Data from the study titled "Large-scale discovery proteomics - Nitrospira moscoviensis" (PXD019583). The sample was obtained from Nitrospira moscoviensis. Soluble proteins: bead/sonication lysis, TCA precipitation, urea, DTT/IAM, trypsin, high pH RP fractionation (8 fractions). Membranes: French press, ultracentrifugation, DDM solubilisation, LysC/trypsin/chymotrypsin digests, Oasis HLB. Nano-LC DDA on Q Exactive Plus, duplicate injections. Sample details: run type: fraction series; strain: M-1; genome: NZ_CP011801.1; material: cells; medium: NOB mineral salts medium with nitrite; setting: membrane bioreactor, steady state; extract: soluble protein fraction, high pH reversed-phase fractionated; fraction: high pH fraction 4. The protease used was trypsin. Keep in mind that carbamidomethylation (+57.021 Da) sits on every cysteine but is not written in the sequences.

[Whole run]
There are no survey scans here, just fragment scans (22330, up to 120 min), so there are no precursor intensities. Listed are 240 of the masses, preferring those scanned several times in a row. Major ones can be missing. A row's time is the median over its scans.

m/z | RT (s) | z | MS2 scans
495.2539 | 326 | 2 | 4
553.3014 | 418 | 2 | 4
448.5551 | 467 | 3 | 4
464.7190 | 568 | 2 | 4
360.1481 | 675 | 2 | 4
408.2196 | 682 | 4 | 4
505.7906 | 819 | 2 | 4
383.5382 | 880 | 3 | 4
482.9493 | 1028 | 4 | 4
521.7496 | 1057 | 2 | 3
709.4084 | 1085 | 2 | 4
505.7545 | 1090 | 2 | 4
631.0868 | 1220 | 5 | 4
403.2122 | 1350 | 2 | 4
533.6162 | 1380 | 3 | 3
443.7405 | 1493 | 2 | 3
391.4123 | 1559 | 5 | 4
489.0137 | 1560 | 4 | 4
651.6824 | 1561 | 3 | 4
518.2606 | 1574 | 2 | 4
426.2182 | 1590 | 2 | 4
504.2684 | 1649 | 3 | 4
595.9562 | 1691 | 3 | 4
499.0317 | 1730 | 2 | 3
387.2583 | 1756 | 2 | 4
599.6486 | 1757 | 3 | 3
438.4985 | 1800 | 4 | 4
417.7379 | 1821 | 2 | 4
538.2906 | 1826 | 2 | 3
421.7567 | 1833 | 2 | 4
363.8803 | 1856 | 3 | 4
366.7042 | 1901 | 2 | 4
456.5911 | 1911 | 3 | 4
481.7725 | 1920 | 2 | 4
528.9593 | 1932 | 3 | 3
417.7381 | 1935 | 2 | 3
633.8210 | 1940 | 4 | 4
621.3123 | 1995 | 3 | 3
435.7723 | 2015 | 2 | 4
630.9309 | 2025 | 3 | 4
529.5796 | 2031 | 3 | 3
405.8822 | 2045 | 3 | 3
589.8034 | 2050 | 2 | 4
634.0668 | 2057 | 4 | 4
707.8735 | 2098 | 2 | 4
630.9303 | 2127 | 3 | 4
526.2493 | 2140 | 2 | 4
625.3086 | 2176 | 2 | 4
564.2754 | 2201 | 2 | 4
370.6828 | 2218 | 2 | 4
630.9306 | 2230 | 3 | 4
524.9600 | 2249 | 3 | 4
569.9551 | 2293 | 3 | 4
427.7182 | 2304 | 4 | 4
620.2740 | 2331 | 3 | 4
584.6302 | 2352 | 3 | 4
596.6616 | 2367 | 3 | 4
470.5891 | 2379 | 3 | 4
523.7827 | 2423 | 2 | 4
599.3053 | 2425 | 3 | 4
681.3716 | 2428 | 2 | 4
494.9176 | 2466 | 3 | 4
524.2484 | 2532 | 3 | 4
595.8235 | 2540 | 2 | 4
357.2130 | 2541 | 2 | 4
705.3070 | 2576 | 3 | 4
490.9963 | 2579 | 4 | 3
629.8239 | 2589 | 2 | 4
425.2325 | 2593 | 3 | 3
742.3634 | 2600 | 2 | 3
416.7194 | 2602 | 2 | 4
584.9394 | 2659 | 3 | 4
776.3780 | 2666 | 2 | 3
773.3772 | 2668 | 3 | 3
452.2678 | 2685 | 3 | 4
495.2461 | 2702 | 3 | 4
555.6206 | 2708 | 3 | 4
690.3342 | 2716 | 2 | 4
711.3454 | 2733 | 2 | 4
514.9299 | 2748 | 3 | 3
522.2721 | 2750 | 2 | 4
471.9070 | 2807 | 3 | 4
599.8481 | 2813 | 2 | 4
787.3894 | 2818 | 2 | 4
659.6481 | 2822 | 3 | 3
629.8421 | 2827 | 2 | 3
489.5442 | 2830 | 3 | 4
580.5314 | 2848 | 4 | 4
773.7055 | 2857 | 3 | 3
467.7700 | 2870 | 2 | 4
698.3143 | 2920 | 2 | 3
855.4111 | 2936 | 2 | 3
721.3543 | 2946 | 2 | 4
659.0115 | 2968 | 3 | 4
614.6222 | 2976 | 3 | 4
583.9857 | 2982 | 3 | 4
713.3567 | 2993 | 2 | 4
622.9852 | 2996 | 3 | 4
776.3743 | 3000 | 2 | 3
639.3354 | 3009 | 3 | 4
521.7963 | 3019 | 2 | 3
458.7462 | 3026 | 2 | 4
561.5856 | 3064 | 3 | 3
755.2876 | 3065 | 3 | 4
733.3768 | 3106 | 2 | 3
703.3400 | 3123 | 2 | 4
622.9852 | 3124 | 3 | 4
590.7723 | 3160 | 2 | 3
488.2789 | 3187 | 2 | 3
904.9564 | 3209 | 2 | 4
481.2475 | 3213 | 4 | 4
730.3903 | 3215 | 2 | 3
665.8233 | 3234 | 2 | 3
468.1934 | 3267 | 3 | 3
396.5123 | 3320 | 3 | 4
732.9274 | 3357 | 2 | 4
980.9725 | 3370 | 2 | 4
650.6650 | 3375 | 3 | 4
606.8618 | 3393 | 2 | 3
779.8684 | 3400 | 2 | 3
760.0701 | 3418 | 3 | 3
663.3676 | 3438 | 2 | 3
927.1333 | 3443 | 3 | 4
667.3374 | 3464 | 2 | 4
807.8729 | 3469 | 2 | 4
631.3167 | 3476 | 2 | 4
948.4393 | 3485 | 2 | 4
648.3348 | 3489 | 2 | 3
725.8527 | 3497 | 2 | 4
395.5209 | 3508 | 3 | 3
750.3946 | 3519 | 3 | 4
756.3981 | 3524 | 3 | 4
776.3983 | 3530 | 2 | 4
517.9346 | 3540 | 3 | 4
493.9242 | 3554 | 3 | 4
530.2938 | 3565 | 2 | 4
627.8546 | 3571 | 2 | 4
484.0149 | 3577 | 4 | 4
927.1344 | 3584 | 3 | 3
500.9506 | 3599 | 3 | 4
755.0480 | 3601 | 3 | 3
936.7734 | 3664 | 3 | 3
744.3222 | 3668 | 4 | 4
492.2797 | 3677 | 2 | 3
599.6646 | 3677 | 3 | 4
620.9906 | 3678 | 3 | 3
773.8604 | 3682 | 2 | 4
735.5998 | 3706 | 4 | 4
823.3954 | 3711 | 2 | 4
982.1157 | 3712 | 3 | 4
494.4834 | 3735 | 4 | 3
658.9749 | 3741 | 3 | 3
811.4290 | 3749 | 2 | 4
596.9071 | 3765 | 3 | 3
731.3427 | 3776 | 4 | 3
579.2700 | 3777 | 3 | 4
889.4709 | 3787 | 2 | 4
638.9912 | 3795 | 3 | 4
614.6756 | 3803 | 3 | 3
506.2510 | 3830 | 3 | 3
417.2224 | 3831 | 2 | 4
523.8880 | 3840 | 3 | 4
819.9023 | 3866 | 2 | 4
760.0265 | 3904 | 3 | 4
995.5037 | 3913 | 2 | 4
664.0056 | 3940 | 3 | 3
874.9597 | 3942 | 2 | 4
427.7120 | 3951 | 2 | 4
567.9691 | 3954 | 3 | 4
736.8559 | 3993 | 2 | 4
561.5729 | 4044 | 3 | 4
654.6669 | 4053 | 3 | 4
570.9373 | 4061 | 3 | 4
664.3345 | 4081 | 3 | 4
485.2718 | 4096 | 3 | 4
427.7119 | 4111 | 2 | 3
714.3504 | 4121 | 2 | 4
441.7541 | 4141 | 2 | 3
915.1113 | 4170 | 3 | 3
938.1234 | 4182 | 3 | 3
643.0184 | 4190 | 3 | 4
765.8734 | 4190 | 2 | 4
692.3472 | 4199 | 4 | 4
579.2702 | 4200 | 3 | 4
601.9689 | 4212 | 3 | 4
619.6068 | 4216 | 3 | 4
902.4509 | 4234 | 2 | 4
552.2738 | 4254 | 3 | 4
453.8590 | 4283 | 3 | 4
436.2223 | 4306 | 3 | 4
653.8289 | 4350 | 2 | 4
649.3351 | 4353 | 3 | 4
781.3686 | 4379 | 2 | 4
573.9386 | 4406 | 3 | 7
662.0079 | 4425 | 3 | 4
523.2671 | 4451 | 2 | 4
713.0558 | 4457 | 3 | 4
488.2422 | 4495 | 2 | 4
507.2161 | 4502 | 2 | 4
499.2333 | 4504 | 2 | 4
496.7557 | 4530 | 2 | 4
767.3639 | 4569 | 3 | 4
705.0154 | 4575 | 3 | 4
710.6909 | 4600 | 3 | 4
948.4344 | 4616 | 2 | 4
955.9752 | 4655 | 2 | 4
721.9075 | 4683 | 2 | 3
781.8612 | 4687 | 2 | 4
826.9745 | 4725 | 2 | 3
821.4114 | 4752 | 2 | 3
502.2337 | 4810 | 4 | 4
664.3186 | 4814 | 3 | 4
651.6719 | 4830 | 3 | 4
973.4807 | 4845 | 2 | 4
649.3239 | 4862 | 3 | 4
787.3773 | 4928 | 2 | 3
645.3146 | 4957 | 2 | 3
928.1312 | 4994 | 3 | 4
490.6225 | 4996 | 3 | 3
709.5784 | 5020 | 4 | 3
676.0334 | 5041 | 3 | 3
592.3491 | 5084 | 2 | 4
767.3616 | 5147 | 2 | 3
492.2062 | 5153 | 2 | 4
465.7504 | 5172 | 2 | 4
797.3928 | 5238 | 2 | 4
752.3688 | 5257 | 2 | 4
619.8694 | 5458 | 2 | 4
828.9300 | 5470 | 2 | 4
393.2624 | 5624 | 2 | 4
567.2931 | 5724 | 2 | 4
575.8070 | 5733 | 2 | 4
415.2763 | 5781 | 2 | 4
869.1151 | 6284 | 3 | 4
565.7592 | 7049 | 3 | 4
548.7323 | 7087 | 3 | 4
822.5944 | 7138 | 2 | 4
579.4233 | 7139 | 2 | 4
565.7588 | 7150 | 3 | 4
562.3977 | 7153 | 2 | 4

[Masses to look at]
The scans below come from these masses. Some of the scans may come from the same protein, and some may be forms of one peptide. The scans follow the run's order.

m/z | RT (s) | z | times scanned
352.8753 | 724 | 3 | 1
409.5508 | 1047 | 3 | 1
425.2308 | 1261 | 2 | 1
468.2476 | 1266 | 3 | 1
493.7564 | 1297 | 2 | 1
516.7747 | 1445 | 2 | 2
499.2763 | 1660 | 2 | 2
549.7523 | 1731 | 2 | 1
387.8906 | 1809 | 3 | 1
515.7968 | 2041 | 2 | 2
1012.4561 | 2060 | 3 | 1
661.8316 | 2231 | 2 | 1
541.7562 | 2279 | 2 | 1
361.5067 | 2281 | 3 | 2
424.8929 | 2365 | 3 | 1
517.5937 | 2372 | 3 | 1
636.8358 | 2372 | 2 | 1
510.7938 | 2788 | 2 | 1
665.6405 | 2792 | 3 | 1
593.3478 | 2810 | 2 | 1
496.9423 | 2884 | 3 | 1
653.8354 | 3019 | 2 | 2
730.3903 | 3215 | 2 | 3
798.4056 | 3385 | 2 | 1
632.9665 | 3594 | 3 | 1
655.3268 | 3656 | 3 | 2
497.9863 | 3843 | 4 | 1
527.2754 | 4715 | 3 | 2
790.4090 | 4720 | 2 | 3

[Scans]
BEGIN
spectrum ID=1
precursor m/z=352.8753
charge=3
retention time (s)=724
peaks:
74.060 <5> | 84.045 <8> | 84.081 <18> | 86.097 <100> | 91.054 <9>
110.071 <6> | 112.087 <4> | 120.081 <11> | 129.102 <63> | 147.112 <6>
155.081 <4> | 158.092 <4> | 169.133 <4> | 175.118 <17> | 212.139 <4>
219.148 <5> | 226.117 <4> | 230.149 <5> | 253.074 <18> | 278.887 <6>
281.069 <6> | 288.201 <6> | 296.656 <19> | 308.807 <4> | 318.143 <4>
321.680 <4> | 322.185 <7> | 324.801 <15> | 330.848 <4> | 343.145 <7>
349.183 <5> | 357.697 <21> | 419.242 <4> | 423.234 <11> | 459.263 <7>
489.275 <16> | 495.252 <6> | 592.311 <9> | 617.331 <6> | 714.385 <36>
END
Candidate peptides:
1. LTKPQGSLGR (fairly high, 90%)
Protein: Nicotinate-nucleotide--dimethylbenzimidazole phosphoribosyltransferase (cobT, A0A0K2GCC8)
Peaks accounted for: {"86.097": "imm(L/I)", "714.385": "y7", "357.697": "y7^2+", "84.081": "imm(K-17)", "175.118": "y1", "489.275": "y5", "84.045": "imm(Q-17)", "617.331": "y6", "349.183": "y7-17^2+", "74.060": "imm(T)", "230.149": "internal TK", "226.117": "internal PQ", "212.139": "internal TK-18", "112.087": "imm(R-17)", "158.092": "y1-17"}

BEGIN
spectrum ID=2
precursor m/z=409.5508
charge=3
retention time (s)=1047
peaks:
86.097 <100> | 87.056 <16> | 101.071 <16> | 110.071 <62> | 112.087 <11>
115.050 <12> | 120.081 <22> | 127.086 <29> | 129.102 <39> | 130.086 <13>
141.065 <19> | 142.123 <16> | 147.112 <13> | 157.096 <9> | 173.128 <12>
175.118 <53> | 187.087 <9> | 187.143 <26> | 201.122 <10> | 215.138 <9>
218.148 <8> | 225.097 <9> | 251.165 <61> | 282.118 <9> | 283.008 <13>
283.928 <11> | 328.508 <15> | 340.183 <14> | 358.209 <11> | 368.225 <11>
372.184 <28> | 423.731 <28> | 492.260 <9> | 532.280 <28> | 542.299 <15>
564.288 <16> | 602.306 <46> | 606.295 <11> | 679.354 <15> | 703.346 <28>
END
Candidate peptides:
1. VGSHMVDGIRR (high, 99%)
Protein: Uncharacterized protein (NITMOv2_3672, A0A0K2GGU3)
Peaks accounted for: {"86.097": "imm(L/I)", "110.071": "imm(H)", "251.165": "y4^2+", "175.118": "y1", "129.102": "a2", "423.731": "y7^2+", "564.288": "y10^2+", "328.508": "y8^3+", "358.209": "y6^2+", "112.087": "imm(R-17)", "492.260": "y8^2+", "225.097": "internal SH", "157.096": "b2", "282.118": "internal GSH"}

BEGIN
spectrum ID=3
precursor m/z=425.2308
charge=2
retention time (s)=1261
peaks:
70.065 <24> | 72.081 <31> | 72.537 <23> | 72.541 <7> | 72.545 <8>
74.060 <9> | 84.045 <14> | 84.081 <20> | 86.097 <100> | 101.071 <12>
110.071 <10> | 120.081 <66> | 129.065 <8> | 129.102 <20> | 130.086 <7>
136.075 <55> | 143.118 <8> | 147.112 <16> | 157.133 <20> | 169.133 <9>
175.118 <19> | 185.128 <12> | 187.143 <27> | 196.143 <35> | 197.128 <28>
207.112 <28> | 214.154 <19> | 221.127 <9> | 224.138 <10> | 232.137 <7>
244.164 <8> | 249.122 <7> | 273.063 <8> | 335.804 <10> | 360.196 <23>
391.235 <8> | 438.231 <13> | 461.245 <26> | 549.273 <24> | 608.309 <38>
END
Candidate peptides:
1. QIFTGAGR (high, 99%)
Protein: Pup--protein ligase (NITMOv2_0805, A0A0K2G8H4)
Peaks accounted for: {"86.097": "imm(L/I)", "120.081": "imm(F)", "608.309": "y6", "461.245": "y5", "360.196": "y4", "214.154": "a2", "175.118": "y1", "84.045": "imm(Q-17)", "101.071": "a1", "224.138": "b2-18", "74.060": "imm(T)", "232.137": "y2"}

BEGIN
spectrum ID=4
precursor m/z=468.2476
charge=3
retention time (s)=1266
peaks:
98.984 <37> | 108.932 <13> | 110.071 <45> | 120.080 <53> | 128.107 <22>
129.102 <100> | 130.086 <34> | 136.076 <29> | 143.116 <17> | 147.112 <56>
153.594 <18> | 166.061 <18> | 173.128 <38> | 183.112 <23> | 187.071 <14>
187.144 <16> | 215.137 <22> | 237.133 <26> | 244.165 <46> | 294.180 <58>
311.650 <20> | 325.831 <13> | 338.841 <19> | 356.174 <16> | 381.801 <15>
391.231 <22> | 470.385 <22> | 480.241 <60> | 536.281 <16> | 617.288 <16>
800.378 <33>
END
Candidate peptides:
1. VHKGTTDAIGEFK (fairly high, 90%)
Protein: Putative Ferredoxin-NADP(+) reductase (NITMOv2_2087, A0A0K2GCC5)
Peaks accounted for: {"129.102": "y1-18", "480.241": "y4", "294.180": "y2", "147.112": "y1", "120.080": "imm(F)", "110.071": "imm(H)", "130.086": "y1-17", "237.133": "b2"}

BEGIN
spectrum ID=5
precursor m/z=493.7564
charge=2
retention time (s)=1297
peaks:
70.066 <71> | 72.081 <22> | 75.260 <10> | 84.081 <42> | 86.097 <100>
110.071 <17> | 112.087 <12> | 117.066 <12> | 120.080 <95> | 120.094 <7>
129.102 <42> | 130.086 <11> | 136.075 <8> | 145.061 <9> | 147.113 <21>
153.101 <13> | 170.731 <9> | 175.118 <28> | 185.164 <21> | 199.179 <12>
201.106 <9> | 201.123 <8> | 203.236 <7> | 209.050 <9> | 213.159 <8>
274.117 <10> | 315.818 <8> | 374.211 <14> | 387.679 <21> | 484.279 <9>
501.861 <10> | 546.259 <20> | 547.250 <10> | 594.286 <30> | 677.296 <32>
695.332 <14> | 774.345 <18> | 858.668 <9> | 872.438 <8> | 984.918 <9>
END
Candidate peptides:
1. IVPMGDQAR (high, 99%)
Protein: Tyrosine recombinase XerD (xerD, A0A0K2GGK1)
Peaks accounted for: {"86.097": "imm(L/I)", "70.066": "imm(P)", "677.296": "y6", "175.118": "y1", "72.081": "imm(V)", "387.679": "y7^2+", "185.164": "a2", "546.259": "y5", "774.345": "y7", "374.211": "y3", "112.087": "imm(R-17)", "213.159": "b2"}

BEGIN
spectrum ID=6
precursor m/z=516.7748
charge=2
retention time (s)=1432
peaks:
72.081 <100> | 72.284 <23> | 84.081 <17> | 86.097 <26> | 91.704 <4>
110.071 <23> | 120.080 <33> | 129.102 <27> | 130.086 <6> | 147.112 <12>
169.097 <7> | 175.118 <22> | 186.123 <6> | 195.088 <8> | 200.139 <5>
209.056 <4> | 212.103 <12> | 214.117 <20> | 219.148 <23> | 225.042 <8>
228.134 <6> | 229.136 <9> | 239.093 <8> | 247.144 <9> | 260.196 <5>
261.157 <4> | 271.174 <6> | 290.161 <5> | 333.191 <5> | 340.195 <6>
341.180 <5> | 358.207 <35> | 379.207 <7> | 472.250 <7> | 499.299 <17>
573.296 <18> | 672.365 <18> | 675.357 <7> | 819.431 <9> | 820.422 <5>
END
Candidate peptides:
1. GGVFVTNPNK (high, 99%)
Protein: Putative Ferredoxin-NADP(+) reductase (NITMOv2_2087, A0A0K2GCC5)
Peaks accounted for: {"72.081": "imm(V)", "358.207": "y3", "120.080": "imm(F)", "129.102": "y1-18", "219.148": "internal VF-28", "214.117": "b3", "672.365": "y6", "573.296": "y5", "84.081": "imm(K-17)", "147.112": "y1", "212.103": "internal NP", "819.431": "y7", "247.144": "internal VF", "472.250": "y4", "130.086": "y1-17", "186.123": "a3", "340.195": "y3-18", "341.180": "y3-17", "261.157": "y2"}

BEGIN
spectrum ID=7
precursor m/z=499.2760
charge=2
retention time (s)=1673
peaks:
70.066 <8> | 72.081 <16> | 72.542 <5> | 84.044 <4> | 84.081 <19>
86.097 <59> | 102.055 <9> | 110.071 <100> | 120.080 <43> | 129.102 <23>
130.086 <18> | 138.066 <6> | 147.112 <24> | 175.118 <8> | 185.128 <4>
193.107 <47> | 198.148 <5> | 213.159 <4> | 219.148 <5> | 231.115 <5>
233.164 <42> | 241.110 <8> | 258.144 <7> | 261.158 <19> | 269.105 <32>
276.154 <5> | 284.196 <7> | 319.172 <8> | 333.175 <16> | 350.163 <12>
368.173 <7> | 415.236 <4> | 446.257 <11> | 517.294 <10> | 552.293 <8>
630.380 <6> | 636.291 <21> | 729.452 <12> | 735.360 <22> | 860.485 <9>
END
Candidate peptides:
1. HMVIALGEK (high, 99%)
Protein: Ribose-5-phosphate isomerase A (rpiA, A0A0K2G6W0)
Peaks accounted for: {"110.071": "imm(H)", "86.097": "imm(L/I)", "269.105": "b2", "147.112": "y1", "129.102": "y1-18", "84.081": "imm(K-17)", "130.086": "y1-17", "333.175": "y3", "72.081": "imm(V)", "729.452": "y7", "350.163": "b3-18", "446.257": "y4", "517.294": "y5", "860.485": "y8", "102.055": "imm(E)", "241.110": "a2", "552.293": "b5", "284.196": "internal VIA", "258.144": "y2-18", "368.173": "b3", "630.380": "y6", "231.115": "internal MV", "276.154": "y2", "213.159": "internal VI", "415.236": "internal MVIA", "84.044": "imm(E-18)", "185.128": "internal IA"}

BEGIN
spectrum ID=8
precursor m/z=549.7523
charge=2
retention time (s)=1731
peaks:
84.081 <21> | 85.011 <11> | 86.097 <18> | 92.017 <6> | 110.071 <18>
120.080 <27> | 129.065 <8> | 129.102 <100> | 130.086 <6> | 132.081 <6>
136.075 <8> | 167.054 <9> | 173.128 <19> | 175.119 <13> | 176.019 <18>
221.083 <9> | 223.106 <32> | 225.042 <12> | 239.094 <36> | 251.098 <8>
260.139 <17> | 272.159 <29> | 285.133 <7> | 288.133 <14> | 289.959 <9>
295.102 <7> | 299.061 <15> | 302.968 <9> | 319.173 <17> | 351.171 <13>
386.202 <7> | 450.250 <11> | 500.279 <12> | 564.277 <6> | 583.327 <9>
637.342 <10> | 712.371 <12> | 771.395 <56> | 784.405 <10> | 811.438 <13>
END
Candidate peptides:
1. SYFHEIM[Oxidation]R (high, 98%)
Protein: Sigma54 dependent transcriptional regulator (NITMOv2_4539, A0A0K2GIZ2)
Peaks accounted for: {"223.106": "a2", "120.080": "imm(F)", "110.071": "imm(H)", "86.097": "imm(L/I)", "319.173": "y5-64^2+", "175.119": "y1", "351.171": "y5^2+", "500.279": "y4-64", "784.405": "y6-64", "637.342": "y5-64", "136.075": "imm(Y)", "251.098": "b2", "564.277": "y4"}

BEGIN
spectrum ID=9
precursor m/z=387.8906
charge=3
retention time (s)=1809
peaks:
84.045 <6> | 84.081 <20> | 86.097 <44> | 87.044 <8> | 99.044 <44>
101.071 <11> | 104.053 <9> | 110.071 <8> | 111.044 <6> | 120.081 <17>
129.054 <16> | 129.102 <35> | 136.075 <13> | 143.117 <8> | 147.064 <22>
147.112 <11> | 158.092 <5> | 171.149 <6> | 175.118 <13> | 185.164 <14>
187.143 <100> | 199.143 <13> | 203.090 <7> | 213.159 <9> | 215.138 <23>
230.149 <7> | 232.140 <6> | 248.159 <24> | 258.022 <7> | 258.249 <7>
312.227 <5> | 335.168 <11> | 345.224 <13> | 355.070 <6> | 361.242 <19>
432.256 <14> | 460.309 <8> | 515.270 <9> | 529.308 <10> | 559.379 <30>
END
Candidate peptides:
1. VLKEYPSLGR (high, 99%)
Protein: Plasmid stabilization system (NITMOv2_1312, A0A0K2G9X1)
Peaks accounted for: {"86.097": "imm(L/I)", "84.081": "imm(K-17)", "185.164": "a2", "432.256": "y4", "136.075": "imm(Y)", "175.118": "y1", "345.224": "y3", "529.308": "y5", "213.159": "b2", "232.140": "y2", "84.045": "imm(E-18)", "158.092": "y1-17"}

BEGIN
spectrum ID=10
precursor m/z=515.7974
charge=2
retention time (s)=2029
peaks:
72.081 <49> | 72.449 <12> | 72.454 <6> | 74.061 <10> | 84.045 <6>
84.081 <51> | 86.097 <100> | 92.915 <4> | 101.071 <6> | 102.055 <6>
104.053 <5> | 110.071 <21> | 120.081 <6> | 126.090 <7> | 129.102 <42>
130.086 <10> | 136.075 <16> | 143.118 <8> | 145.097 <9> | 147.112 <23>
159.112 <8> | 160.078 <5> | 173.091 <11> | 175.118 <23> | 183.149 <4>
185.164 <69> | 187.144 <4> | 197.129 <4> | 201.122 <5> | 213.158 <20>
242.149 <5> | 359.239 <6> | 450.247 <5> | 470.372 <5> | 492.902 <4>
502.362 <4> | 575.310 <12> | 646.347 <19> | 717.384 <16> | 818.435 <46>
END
Candidate peptides:
1. LVTAASELAR (high, 99%)
Protein: Serine/threonine-protein kinase RsbT (rsbT, A0A0K2GEQ4)
Peaks accounted for: {"86.097": "imm(L/I)", "185.164": "a2", "72.081": "imm(V)", "818.435": "y8", "175.118": "y1", "213.158": "b2", "646.347": "y6", "717.384": "y7", "575.310": "y5", "173.091": "internal TA", "74.061": "imm(T)", "145.097": "internal TA-28", "84.045": "imm(E-18)", "359.239": "y3", "102.055": "imm(E)", "201.122": "internal VT", "450.247": "y9-18^2+"}

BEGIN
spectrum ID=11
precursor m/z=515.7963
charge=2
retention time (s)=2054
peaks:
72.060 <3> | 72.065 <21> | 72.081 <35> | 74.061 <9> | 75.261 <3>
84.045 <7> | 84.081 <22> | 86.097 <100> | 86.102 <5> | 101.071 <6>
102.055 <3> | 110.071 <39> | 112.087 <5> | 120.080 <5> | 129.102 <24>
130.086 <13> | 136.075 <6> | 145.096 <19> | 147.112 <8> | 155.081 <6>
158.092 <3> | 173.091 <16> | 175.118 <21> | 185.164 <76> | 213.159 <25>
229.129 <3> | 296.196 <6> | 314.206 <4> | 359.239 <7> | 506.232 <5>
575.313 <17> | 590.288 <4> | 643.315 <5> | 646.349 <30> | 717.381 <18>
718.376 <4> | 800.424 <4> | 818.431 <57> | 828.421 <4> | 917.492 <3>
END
The same precursor as scan 10 and at about the same time. The peaks in common include scan 10's b2, y1, y3, y5, y6, y7 and y8.
Candidate peptides:
1. LVTAASELAR (high, 99%)
Protein: Serine/threonine-protein kinase RsbT (rsbT, A0A0K2GEQ4)
Peaks accounted for: {"86.097": "imm(L/I)", "185.164": "a2", "818.431": "y8", "72.081": "imm(V)", "646.349": "y6", "213.159": "b2", "175.118": "y1", "145.096": "internal TA-28", "717.381": "y7", "575.313": "y5", "173.091": "internal TA", "74.061": "imm(T)", "359.239": "y3", "84.045": "imm(E-18)", "155.081": "internal TA-18", "296.196": "b3-18", "112.087": "imm(R-17)", "314.206": "b3", "800.424": "y8-18", "917.492": "y9", "102.055": "imm(E)", "229.129": "y2-17", "158.092": "y1-17"}

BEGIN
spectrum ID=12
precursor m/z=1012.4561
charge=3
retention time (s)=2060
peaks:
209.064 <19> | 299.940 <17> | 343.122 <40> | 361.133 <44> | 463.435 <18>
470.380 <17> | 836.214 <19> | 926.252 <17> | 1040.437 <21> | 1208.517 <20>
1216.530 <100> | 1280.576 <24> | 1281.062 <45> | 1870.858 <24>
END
Candidate peptides: unidentified

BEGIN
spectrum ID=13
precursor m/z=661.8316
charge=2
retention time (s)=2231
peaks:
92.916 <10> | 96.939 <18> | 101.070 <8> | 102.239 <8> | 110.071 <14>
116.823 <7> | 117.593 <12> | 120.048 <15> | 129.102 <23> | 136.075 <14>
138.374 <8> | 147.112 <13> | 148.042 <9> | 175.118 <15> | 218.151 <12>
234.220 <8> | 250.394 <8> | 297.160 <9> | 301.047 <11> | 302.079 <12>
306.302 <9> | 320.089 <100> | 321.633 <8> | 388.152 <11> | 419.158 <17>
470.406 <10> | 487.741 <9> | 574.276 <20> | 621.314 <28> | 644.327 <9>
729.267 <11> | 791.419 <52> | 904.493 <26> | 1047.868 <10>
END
Candidate peptides:
1. DGM[Oxidation]VIGLGTGSTAK (fairly high, 90%)
Protein: Ribose-5-phosphate isomerase A (rpiA, A0A0K2G6W0)
Peaks accounted for: {"320.089": "b3", "791.419": "y9", "621.314": "y7", "904.493": "y10", "129.102": "y1-18", "419.158": "b4", "147.112": "y1", "302.079": "b3-18", "218.151": "y2"}

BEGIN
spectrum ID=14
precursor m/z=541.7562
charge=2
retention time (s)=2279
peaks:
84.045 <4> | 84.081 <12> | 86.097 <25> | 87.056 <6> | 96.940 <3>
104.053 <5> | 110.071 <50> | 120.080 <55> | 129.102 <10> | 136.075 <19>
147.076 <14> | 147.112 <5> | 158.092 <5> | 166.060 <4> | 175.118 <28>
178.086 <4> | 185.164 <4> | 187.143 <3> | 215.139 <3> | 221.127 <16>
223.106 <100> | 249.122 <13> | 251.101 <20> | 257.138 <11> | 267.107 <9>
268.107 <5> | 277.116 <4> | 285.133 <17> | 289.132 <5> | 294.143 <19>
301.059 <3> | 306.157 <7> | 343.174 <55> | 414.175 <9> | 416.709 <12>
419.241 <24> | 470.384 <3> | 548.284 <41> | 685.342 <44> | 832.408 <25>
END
Compared with scan 8, this peptide measures about 15.99 Da lighter. Recurring here: scan 8's b2 and y1. Shifted by that mass, divided by the ion's charge: scan 8's y4 to 548.284, y5^2+ to 343.174.
Candidate peptides:
1. SYFHEIMR (high, 99%)
Protein: Sigma54 dependent transcriptional regulator (NITMOv2_4539, A0A0K2GIZ2)
Peaks accounted for: {"223.106": "a2", "120.080": "imm(F)", "343.174": "y5^2+", "110.071": "imm(H)", "685.342": "y5", "548.284": "y4", "175.118": "y1", "86.097": "imm(L/I)", "832.408": "y6", "419.241": "y3", "251.101": "b2", "136.075": "imm(Y)", "285.133": "internal FH", "416.709": "y6^2+", "257.138": "internal FH-28", "414.175": "internal FHE", "267.107": "internal HE", "306.157": "y2", "158.092": "y1-17", "289.132": "y2-17", "104.053": "imm(M)", "84.045": "imm(E-18)"}

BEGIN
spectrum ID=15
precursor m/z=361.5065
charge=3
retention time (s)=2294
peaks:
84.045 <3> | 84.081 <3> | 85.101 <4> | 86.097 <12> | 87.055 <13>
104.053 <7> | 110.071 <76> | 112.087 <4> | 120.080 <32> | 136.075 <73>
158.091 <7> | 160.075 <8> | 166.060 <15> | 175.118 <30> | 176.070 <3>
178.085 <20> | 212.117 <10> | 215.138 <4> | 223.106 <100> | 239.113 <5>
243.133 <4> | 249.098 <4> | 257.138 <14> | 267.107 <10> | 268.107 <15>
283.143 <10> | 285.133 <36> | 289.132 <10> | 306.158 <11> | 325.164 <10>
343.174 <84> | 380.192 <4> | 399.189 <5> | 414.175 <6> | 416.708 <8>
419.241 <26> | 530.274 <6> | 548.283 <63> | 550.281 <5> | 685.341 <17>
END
Same neutral mass as scan 14, at another charge and at about the same time. The peaks in common include that scan's y1, y2, y3, y4, y5, y5^2+ and y6^2+.
Candidate peptides:
1. SYFHEIMR (high, 99%)
Protein: Sigma54 dependent transcriptional regulator (NITMOv2_4539, A0A0K2GIZ2)
Peaks accounted for: {"223.106": "a2", "343.174": "y5^2+", "110.071": "imm(H)", "136.075": "imm(Y)", "548.283": "y4", "285.133": "internal FH", "120.080": "imm(F)", "175.118": "y1", "419.241": "y3", "685.341": "y5", "257.138": "internal FH-28", "86.097": "imm(L/I)", "306.158": "y2", "267.107": "internal HE", "289.132": "y2-17", "416.708": "y6^2+", "158.091": "y1-17", "104.053": "imm(M)", "530.274": "y4-18", "414.175": "internal FHE", "239.113": "internal HE-28", "249.098": "internal HE-18", "215.138": "internal EI-28", "380.192": "internal HEI", "112.087": "imm(R-17)", "243.133": "internal EI", "84.045": "imm(E-18)"}

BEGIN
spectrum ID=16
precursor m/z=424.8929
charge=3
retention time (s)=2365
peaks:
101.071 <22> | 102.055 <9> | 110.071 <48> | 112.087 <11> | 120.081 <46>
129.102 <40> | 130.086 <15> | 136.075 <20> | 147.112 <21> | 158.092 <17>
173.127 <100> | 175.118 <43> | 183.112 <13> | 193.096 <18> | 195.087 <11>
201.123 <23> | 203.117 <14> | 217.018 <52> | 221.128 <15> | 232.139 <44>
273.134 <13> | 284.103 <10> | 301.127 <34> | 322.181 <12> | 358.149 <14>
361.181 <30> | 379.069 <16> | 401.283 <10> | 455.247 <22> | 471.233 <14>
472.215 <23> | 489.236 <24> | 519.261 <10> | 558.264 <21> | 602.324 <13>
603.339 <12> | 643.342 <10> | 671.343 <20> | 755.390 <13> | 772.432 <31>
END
Candidate peptides:
1. SLYHGLLQEGR (high, 99%)
Protein: Pup--protein ligase (NITMOv2_0805, A0A0K2G8H4)
Peaks accounted for: {"173.127": "a2", "110.071": "imm(H)", "232.139": "y2", "175.118": "y1", "301.127": "internal YH", "772.432": "y7", "361.181": "y3", "489.236": "y4", "201.123": "b2", "472.215": "y4-17", "101.071": "imm(Q)", "455.247": "y8^2+", "558.264": "b5", "136.075": "imm(Y)", "671.343": "b6", "158.092": "y1-17", "471.233": "y4-18", "358.149": "internal YHG", "183.112": "b2-18", "755.390": "y7-17", "273.134": "internal YH-28", "602.324": "y5", "195.087": "internal HG", "112.087": "imm(R-17)", "102.055": "imm(E)"}

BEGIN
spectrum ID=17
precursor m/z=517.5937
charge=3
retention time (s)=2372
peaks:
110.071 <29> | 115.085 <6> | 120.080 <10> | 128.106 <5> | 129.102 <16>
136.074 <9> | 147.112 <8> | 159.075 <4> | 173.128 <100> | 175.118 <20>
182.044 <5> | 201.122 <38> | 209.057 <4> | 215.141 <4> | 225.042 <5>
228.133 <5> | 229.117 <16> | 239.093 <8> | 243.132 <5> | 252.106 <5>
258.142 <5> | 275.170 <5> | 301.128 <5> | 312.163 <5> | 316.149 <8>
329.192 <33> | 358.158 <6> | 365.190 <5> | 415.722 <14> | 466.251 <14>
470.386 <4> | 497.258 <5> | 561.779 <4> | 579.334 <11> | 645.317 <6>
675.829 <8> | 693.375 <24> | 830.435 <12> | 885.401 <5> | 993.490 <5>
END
Candidate peptides:
1. SLDLEYHNLHPGR (high, 99%)
Protein: Pup--protein ligase (NITMOv2_0805, A0A0K2G8H4)
Peaks accounted for: {"173.128": "a2", "201.122": "b2", "329.192": "y3", "110.071": "imm(H)", "693.375": "y6", "175.118": "y1", "229.117": "internal LD", "466.251": "y4", "415.722": "y7^2+", "830.435": "y7", "579.334": "y5", "136.074": "imm(Y)", "675.829": "y11^2+", "316.149": "b3", "358.158": "internal DLE", "497.258": "y8^2+", "312.163": "y3-17", "252.106": "internal HN", "993.490": "y8", "228.133": "internal NL", "243.132": "internal LE", "365.190": "internal HNL", "301.128": "internal YH", "561.779": "y9^2+"}

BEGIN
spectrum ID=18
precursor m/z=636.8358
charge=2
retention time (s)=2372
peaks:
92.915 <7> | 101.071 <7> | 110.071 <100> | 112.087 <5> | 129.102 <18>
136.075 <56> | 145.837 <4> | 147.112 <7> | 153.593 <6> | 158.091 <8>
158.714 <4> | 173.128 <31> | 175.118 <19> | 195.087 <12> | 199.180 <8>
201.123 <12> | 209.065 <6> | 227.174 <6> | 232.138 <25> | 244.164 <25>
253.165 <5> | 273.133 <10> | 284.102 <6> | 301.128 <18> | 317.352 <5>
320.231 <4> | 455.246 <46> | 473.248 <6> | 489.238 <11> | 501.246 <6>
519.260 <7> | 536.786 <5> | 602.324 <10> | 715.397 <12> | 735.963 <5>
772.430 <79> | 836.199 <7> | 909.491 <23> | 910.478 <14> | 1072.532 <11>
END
Same neutral mass as scan 16, in a different charge state and at about the same time. Shared peaks include that scan's b2, y1, y2, y4, y5, y7 and y8^2+.
Candidate peptides:
1. SLYHGLLQEGR (high, 99%)
Protein: Pup--protein ligase (NITMOv2_0805, A0A0K2G8H4)
Peaks accounted for: {"110.071": "imm(H)", "772.430": "y7", "136.075": "imm(Y)", "455.246": "y8^2+", "173.128": "a2", "232.138": "y2", "909.491": "y8", "175.118": "y1", "301.128": "internal YH", "201.123": "b2", "715.397": "y6", "195.087": "internal HG", "489.238": "y4", "1072.532": "y9", "602.324": "y5", "273.133": "internal YH-28", "199.180": "internal LL-28", "158.091": "y1-17", "101.071": "imm(Q)", "473.248": "a4", "227.174": "internal LL", "501.246": "b4", "112.087": "imm(R-17)", "536.786": "y9^2+"}

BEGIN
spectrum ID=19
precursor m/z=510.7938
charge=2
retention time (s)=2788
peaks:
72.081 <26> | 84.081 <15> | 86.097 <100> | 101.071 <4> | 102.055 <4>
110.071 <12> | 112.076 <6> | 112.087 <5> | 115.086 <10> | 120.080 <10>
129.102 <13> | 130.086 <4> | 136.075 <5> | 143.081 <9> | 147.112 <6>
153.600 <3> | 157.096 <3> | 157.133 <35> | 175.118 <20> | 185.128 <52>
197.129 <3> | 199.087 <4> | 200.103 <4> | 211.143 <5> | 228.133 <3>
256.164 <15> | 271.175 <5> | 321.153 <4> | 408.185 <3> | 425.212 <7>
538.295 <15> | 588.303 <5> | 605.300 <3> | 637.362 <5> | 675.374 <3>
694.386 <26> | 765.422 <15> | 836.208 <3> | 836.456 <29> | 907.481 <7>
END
Candidate peptides:
1. LAAAGVLSYR (high, 99%)
Protein: 4-alpha-glucanotransferase (malQ, A0A0K2G9G5)
Peaks accounted for: {"86.097": "imm(L/I)", "185.128": "b2", "157.133": "a2", "836.456": "y8", "694.386": "y6", "72.081": "imm(V)", "175.118": "y1", "256.164": "b3", "765.422": "y7", "538.295": "y4", "129.102": "internal GV-28", "115.086": "internal AA-28", "143.081": "internal AA", "425.212": "y3", "112.087": "imm(R-17)", "136.075": "imm(Y)", "637.362": "y5", "321.153": "y2-17", "200.103": "internal AAG", "408.185": "y3-17", "157.096": "internal GV", "228.133": "internal AGV"}

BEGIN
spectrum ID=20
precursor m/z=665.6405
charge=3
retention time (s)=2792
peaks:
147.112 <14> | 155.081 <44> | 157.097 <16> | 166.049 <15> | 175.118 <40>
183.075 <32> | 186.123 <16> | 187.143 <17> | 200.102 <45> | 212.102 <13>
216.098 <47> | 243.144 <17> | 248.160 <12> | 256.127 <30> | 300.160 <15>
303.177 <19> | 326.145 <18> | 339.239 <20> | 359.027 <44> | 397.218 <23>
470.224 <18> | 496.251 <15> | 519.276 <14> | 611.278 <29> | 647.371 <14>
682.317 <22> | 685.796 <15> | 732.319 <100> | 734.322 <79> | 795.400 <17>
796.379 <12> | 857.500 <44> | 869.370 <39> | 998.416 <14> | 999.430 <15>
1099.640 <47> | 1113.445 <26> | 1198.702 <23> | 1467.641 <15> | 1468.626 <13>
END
Candidate peptides:
1. AQTNLPGTVDEHPNWCR (high, 99%)
Protein: 4-alpha-glucanotransferase (malQ, A0A0K2G9G5)
Peaks accounted for: {"732.319": "y5", "734.322": "y12^2+", "200.102": "b2", "175.118": "y1", "869.370": "y6", "183.075": "b2-17", "256.127": "internal PGT", "1113.445": "y8", "470.224": "internal PGTVD", "685.796": "y11^2+", "1467.641": "y12", "998.416": "y7"}

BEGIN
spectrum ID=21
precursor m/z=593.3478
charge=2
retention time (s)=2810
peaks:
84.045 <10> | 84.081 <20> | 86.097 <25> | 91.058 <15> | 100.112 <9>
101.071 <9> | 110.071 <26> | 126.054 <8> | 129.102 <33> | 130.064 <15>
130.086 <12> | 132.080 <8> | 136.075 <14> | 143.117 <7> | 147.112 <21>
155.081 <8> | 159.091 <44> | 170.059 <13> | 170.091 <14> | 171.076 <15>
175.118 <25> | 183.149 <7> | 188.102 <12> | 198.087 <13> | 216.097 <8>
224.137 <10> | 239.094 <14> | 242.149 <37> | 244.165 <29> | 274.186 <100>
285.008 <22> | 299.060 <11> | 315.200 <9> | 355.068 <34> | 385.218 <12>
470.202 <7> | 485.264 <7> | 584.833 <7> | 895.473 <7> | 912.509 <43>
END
Candidate peptides:
1. RIDLVISDVR (fairly high, 90%)
Protein: Sigma54 dependent transcriptional regulator (NITMOv2_4539, A0A0K2GIZ2)
Peaks accounted for: {"274.186": "y2", "912.509": "b8", "86.097": "imm(L/I)", "175.118": "y1", "385.218": "b3", "584.833": "precursor-17^2+", "895.473": "b8-17"}

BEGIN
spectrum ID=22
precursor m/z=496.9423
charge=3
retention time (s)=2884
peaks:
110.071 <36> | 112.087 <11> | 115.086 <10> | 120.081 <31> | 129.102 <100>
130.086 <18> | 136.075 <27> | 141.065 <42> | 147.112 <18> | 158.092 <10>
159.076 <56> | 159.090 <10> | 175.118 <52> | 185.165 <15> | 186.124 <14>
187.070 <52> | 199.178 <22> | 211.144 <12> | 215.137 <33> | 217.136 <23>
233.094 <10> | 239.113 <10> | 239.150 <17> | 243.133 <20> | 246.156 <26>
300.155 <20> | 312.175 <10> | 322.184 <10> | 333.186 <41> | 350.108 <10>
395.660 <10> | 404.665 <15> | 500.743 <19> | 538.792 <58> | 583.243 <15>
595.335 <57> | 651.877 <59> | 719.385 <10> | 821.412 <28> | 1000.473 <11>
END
Candidate peptides:
1. GELIVRPLYDSAR (high, 99%)
Protein: tRNA(Ile)-lysidine synthase (tilS, A0A0K2GB77)
Peaks accounted for: {"651.877": "y11^2+", "538.792": "y9^2+", "595.335": "y10^2+", "159.076": "a2", "187.070": "b2", "175.118": "y1", "333.186": "y3", "215.137": "internal EL-28", "821.412": "y7", "136.075": "imm(Y)", "246.156": "y2", "243.133": "internal EL", "300.155": "b3", "211.144": "internal PL", "112.087": "imm(R-17)", "158.092": "y1-17"}

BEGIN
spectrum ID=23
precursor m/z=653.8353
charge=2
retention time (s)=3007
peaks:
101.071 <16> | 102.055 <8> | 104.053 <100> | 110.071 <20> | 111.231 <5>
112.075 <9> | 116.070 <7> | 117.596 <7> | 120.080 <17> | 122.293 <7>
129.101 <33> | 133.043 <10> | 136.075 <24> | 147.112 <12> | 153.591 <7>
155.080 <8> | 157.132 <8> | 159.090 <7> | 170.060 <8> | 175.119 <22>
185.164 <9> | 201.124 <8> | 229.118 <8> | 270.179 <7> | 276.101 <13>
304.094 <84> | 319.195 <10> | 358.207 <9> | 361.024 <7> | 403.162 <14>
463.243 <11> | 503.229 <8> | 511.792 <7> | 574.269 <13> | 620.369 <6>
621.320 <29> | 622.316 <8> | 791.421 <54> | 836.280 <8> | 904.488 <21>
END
Relative to scan 13, the neutral mass is about 15.99 Da lighter. The peaks in common include scan 13's y1, y7 and y9. Moved by the same mass: that scan's b3 to 304.094, b4 to 403.162.
Candidate peptides:
1. DGMVIGLGTGSTAK (high, 99%)
Protein: Ribose-5-phosphate isomerase A (rpiA, A0A0K2G6W0)
Peaks accounted for: {"104.053": "imm(M)", "304.094": "b3", "791.421": "y9", "129.101": "y1-18", "621.320": "y7", "403.162": "b4", "276.101": "a3", "147.112": "y1", "463.243": "y5", "319.195": "y3", "201.124": "y2-17", "270.179": "internal VIG"}

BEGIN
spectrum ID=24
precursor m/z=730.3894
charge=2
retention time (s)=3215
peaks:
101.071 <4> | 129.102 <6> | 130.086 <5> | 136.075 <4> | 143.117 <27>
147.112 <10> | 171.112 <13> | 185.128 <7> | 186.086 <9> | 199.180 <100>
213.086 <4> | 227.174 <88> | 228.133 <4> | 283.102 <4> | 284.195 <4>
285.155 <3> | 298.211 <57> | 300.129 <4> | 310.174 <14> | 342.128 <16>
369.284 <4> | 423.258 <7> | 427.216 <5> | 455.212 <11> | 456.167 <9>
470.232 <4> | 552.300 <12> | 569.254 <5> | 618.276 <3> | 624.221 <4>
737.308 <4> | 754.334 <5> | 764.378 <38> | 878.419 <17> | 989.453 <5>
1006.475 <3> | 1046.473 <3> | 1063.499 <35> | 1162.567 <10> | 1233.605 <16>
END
Candidate peptides:
1. LIAVGQNPDEIYK (high, 99%)
Protein: Putative Ferredoxin-NADP(+) reductase (NITMOv2_2087, A0A0K2GCC5)
Peaks accounted for: {"199.180": "a2", "227.174": "b2", "298.211": "b3", "764.378": "y6", "1063.499": "y9", "143.117": "internal AV-28", "878.419": "y7", "342.128": "internal PDE", "1233.605": "y11", "310.174": "y2", "171.112": "internal AV", "552.300": "y4", "455.212": "internal PDEI", "147.112": "y1", "1162.567": "y10", "456.167": "internal NPDE", "186.086": "internal GQ", "423.258": "y3", "185.128": "internal IA", "129.102": "y1-18", "989.453": "y8-17", "130.086": "y1-17", "284.195": "internal IAV", "136.075": "imm(Y)", "228.133": "internal AVG", "300.129": "internal GQN", "213.086": "internal PD", "101.071": "imm(Q)", "618.276": "internal PDEIY", "285.155": "internal VGQ", "1046.473": "y9-17", "1006.475": "y8"}

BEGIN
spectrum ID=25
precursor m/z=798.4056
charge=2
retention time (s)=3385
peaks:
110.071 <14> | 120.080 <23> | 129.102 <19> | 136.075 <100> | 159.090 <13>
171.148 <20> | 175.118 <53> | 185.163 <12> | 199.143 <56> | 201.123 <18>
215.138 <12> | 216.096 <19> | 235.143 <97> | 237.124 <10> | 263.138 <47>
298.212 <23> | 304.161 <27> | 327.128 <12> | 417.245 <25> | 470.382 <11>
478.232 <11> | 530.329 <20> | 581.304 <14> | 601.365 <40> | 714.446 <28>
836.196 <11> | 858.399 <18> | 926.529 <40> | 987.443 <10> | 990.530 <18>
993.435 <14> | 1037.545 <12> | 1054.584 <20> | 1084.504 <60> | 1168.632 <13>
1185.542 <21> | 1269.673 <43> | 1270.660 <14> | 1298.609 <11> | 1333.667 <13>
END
Candidate peptides:
1. YVTNQEM[Oxidation]IALIER (high, 99%)
Protein: Putative Ferredoxin-NADP(+) reductase (NITMOv2_2087, A0A0K2GCC5)
Peaks accounted for: {"136.075": "imm(Y)", "235.143": "a2", "175.118": "y1", "263.138": "b2", "1269.673": "y11-64", "601.365": "y5", "926.529": "y8-64", "714.446": "y6", "304.161": "y2", "417.245": "y3", "298.212": "internal IAL", "530.329": "y4", "1054.584": "y9-64", "216.096": "internal TN", "990.530": "y8", "201.123": "internal VT", "1333.667": "y11", "1168.632": "y10-64", "478.232": "b4"}

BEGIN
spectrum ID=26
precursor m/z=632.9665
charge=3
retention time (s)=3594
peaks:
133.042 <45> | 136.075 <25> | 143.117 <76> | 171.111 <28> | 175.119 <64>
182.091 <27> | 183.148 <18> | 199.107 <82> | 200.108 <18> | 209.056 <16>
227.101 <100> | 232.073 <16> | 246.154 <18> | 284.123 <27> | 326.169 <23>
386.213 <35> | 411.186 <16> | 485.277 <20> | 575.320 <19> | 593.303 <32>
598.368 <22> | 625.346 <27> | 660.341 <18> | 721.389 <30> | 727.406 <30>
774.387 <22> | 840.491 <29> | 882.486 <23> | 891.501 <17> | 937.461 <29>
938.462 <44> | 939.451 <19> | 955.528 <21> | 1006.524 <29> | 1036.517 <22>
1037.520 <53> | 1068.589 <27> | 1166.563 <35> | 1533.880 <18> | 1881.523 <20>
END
Candidate peptides:
1. AVCANM[Oxidation]DLDGIKAEFAR (fairly high, 90%)
Protein: Putative Ferredoxin-NADP(+) reductase (NITMOv2_2087, A0A0K2GCC5)
Peaks accounted for: {"143.117": "a2", "175.119": "y1", "133.042": "imm(C(cam))", "593.303": "y5", "721.389": "y6", "1006.524": "y9", "171.111": "b2", "246.154": "y2", "891.501": "y8"}

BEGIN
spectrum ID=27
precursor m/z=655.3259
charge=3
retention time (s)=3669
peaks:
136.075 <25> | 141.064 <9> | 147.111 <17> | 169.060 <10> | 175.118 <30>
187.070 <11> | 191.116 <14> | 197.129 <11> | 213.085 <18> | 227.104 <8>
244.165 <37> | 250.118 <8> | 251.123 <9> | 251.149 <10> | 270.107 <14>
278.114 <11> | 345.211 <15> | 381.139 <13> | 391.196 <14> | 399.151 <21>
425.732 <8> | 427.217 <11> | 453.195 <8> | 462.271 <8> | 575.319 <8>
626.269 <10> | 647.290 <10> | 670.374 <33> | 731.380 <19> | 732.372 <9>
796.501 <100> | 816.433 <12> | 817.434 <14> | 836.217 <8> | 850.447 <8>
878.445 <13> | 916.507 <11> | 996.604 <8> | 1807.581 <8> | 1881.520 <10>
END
Candidate peptides:
1. AFLRENFEGTEPDLTPK (fairly high, 90%)
Protein: 4-alpha-glucanotransferase (malQ, A0A0K2G9G5)
Peaks accounted for: {"244.165": "y2", "670.374": "y6", "731.380": "b6", "147.111": "y1", "345.211": "y3", "191.116": "a2", "878.445": "b7", "427.217": "internal PDLT", "850.447": "a7"}

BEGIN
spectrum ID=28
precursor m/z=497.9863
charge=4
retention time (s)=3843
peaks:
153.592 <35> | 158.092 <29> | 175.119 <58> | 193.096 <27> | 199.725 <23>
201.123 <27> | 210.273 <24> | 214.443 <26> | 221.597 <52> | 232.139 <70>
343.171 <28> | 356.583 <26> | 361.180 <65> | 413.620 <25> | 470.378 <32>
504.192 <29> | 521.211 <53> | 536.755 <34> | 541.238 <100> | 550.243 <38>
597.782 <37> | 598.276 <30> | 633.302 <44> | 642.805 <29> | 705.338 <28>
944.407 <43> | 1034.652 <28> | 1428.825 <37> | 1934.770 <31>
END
Candidate peptides:
1. EDDRFLDAHLAALCEGR at M+1 (fairly high, 90%)
Protein: tRNA(Ile)-lysidine synthase (tilS, A0A0K2GB77)
Peaks accounted for: {"541.238": "b9-18^2+", "232.139": "y2", "361.180": "y3", "175.119": "y1", "521.211": "y4", "633.302": "b11-18^2+", "944.407": "b8-18", "550.243": "b9^2+", "597.782": "b10-18^2+", "598.276": "b10-17^2+", "158.092": "y1-17", "504.192": "y4-17", "343.171": "y3-18", "705.338": "y6"}

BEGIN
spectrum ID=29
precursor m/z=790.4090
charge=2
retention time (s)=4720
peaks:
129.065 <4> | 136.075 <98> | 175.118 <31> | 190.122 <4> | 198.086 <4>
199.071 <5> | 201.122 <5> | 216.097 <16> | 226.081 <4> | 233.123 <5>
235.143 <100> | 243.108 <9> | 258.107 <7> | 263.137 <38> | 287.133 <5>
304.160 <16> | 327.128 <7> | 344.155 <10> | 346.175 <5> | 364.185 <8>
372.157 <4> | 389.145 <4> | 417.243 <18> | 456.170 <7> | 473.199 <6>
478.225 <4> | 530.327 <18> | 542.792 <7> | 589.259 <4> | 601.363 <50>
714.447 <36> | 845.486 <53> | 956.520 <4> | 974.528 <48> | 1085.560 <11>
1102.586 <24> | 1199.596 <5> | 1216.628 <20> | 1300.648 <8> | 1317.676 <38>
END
Compared with scan 25, this peptide measures about 15.99 Da lighter. Shared peaks include scan 25's b2, b4, y1, y2, y3, y4, y5 and y6. Moved by the same mass: that scan's y8 to 974.528, y11 to 1317.676.
Candidate peptides:
1. YVTNQEMIALIER (high, 99%)
Protein: Putative Ferredoxin-NADP(+) reductase (NITMOv2_2087, A0A0K2GCC5)
Peaks accounted for: {"235.143": "a2", "136.075": "imm(Y)", "845.486": "y7", "601.363": "y5", "974.528": "y8", "263.137": "b2", "1317.676": "y11", "714.447": "y6", "175.118": "y1", "1102.586": "y9", "1216.628": "y10", "530.327": "y4", "417.243": "y3", "304.160": "y2", "216.097": "internal TN", "1085.560": "y9-17", "344.155": "internal TNQ", "243.108": "internal NQ", "1300.648": "y11-17", "364.185": "b3", "258.107": "internal QE", "542.792": "y9-18^2+", "473.199": "internal TNQE", "1199.596": "y10-17", "346.175": "b3-18", "287.133": "y2-17", "201.122": "internal VT", "198.086": "internal TN-18", "956.520": "y8-18", "589.259": "b5-17", "478.225": "b4", "389.145": "internal QEM"}

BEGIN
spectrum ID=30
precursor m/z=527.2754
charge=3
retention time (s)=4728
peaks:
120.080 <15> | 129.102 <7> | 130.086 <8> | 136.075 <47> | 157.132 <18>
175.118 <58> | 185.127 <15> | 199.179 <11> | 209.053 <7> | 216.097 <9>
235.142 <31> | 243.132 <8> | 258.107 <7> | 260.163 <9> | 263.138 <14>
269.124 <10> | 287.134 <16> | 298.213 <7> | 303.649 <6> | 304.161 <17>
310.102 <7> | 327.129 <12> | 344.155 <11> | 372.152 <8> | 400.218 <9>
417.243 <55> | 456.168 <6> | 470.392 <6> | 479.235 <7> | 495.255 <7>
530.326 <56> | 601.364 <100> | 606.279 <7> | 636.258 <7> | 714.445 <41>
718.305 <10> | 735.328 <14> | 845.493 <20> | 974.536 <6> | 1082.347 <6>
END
The same neutral mass as scan 29, at another charge and at about the same time. Recurring here: that scan's y1, y2, y3, y4, y5, y6, y7 and y8.
Candidate peptides:
1. YVTNQEMIALIER (high, 99%)
Protein: Putative Ferredoxin-NADP(+) reductase (NITMOv2_2087, A0A0K2GCC5)
Peaks accounted for: {"601.364": "y5", "175.118": "y1", "530.326": "y4", "417.243": "y3", "136.075": "imm(Y)", "714.445": "y6", "235.142": "a2", "845.493": "y7", "157.132": "internal IA-28", "304.161": "y2", "287.134": "y2-17", "185.127": "internal IA", "263.138": "b2", "735.328": "b6", "344.155": "internal TNQ", "718.305": "b6-17", "216.097": "internal TN", "400.218": "y3-17", "372.152": "internal NQE", "243.132": "internal IE", "258.107": "internal QE", "606.279": "b5", "298.213": "internal IAL", "974.536": "y8"}

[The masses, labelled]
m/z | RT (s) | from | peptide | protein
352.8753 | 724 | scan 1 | LTKPQGSLGR | cobT
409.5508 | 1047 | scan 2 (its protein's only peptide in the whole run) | VGSHMVDGIRR | Uncharacterized protein (A0A0K2GGU3) (rests on one peptide)
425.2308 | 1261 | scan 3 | QIFTGAGR | Pup--protein ligase (A0A0K2G8H4)
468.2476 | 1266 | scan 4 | VHKGTTDAIGEFK | Putative Ferredoxin-NADP(+) reductase (A0A0K2GCC5)
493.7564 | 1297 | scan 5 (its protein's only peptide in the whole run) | IVPMGDQAR | xerD (rests on one peptide)
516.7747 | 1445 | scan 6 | GGVFVTNPNK | Putative Ferredoxin-NADP(+) reductase (A0A0K2GCC5)
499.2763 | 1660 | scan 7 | HMVIALGEK | rpiA
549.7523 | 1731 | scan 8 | SYFHEIM[Oxidation]R | Sigma54 dependent transcriptional regulator (A0A0K2GIZ2)
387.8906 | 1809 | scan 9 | VLKEYPSLGR | Plasmid stabilization system (A0A0K2G9X1)
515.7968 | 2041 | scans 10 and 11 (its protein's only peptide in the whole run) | LVTAASELAR | rsbT (rests on one peptide)
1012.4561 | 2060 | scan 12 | not assigned | -
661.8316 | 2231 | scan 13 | DGM[Oxidation]VIGLGTGSTAK | rpiA
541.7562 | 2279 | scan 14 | SYFHEIMR | Sigma54 dependent transcriptional regulator (A0A0K2GIZ2)
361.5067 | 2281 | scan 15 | SYFHEIMR | Sigma54 dependent transcriptional regulator (A0A0K2GIZ2)
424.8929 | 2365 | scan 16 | SLYHGLLQEGR | Pup--protein ligase (A0A0K2G8H4)
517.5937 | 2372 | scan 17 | SLDLEYHNLHPGR | Pup--protein ligase (A0A0K2G8H4)
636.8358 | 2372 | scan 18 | SLYHGLLQEGR | Pup--protein ligase (A0A0K2G8H4)
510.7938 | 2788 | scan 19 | LAAAGVLSYR | malQ
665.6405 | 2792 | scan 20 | AQTNLPGTVDEHPNWCR | malQ
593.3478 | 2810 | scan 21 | RIDLVISDVR | Sigma54 dependent transcriptional regulator (A0A0K2GIZ2)
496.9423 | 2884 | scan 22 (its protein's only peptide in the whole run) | GELIVRPLYDSAR | tilS (rests on one peptide)
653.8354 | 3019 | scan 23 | DGMVIGLGTGSTAK | rpiA
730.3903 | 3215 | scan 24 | LIAVGQNPDEIYK | Putative Ferredoxin-NADP(+) reductase (A0A0K2GCC5)
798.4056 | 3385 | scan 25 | YVTNQEM[Oxidation]IALIER | Putative Ferredoxin-NADP(+) reductase (A0A0K2GCC5)
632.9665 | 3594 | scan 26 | AVCANM[Oxidation]DLDGIKAEFAR | Putative Ferredoxin-NADP(+) reductase (A0A0K2GCC5)
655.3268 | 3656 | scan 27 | AFLRENFEGTEPDLTPK | malQ
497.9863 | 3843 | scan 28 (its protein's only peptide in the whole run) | EDDRFLDAHLAALCEGR at M+1 | tilS (rests on one peptide)
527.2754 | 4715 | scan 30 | YVTNQEMIALIER | Putative Ferredoxin-NADP(+) reductase (A0A0K2GCC5)
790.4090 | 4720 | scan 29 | YVTNQEMIALIER | Putative Ferredoxin-NADP(+) reductase (A0A0K2GCC5)

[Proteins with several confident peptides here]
- Scans 3, 16, 17 and 18: 3 peptides of Pup--protein ligase (NITMOv2_0805, A0A0K2G8H4). These scans cover residues 161-168 and 385-408 of its 498 residues.
- Scans 4, 6, 24, 25, 26, 29 and 30: 5 peptides of Putative Ferredoxin-NADP(+) reductase (NITMOv2_2087, A0A0K2GCC5). These scans cover residues 194-210, 215-227, 315-324 and 422-447 of its 450 residues.
- Scans 7, 13 and 23: 2 peptides of Ribose-5-phosphate isomerase A (rpiA, A0A0K2G6W0). These scans cover residues 24-46 of its 233 residues.
- Scans 8, 14, 15 and 21: 2 peptides of Sigma54 dependent transcriptional regulator (NITMOv2_4539, A0A0K2GIZ2). These scans cover residues 59-68 and 456-463 of its 472 residues.
- Scans 19, 20 and 27: 3 peptides of 4-alpha-glucanotransferase (malQ, A0A0K2G9G5). These scans cover residues 316-332, 567-576 and 704-720 of its 749 residues.
- Scans 22 and 28: 2 peptides of tRNA(Ile)-lysidine synthase (tilS, A0A0K2GB77). These scans cover residues 174-186 and 244-260 of its 487 residues.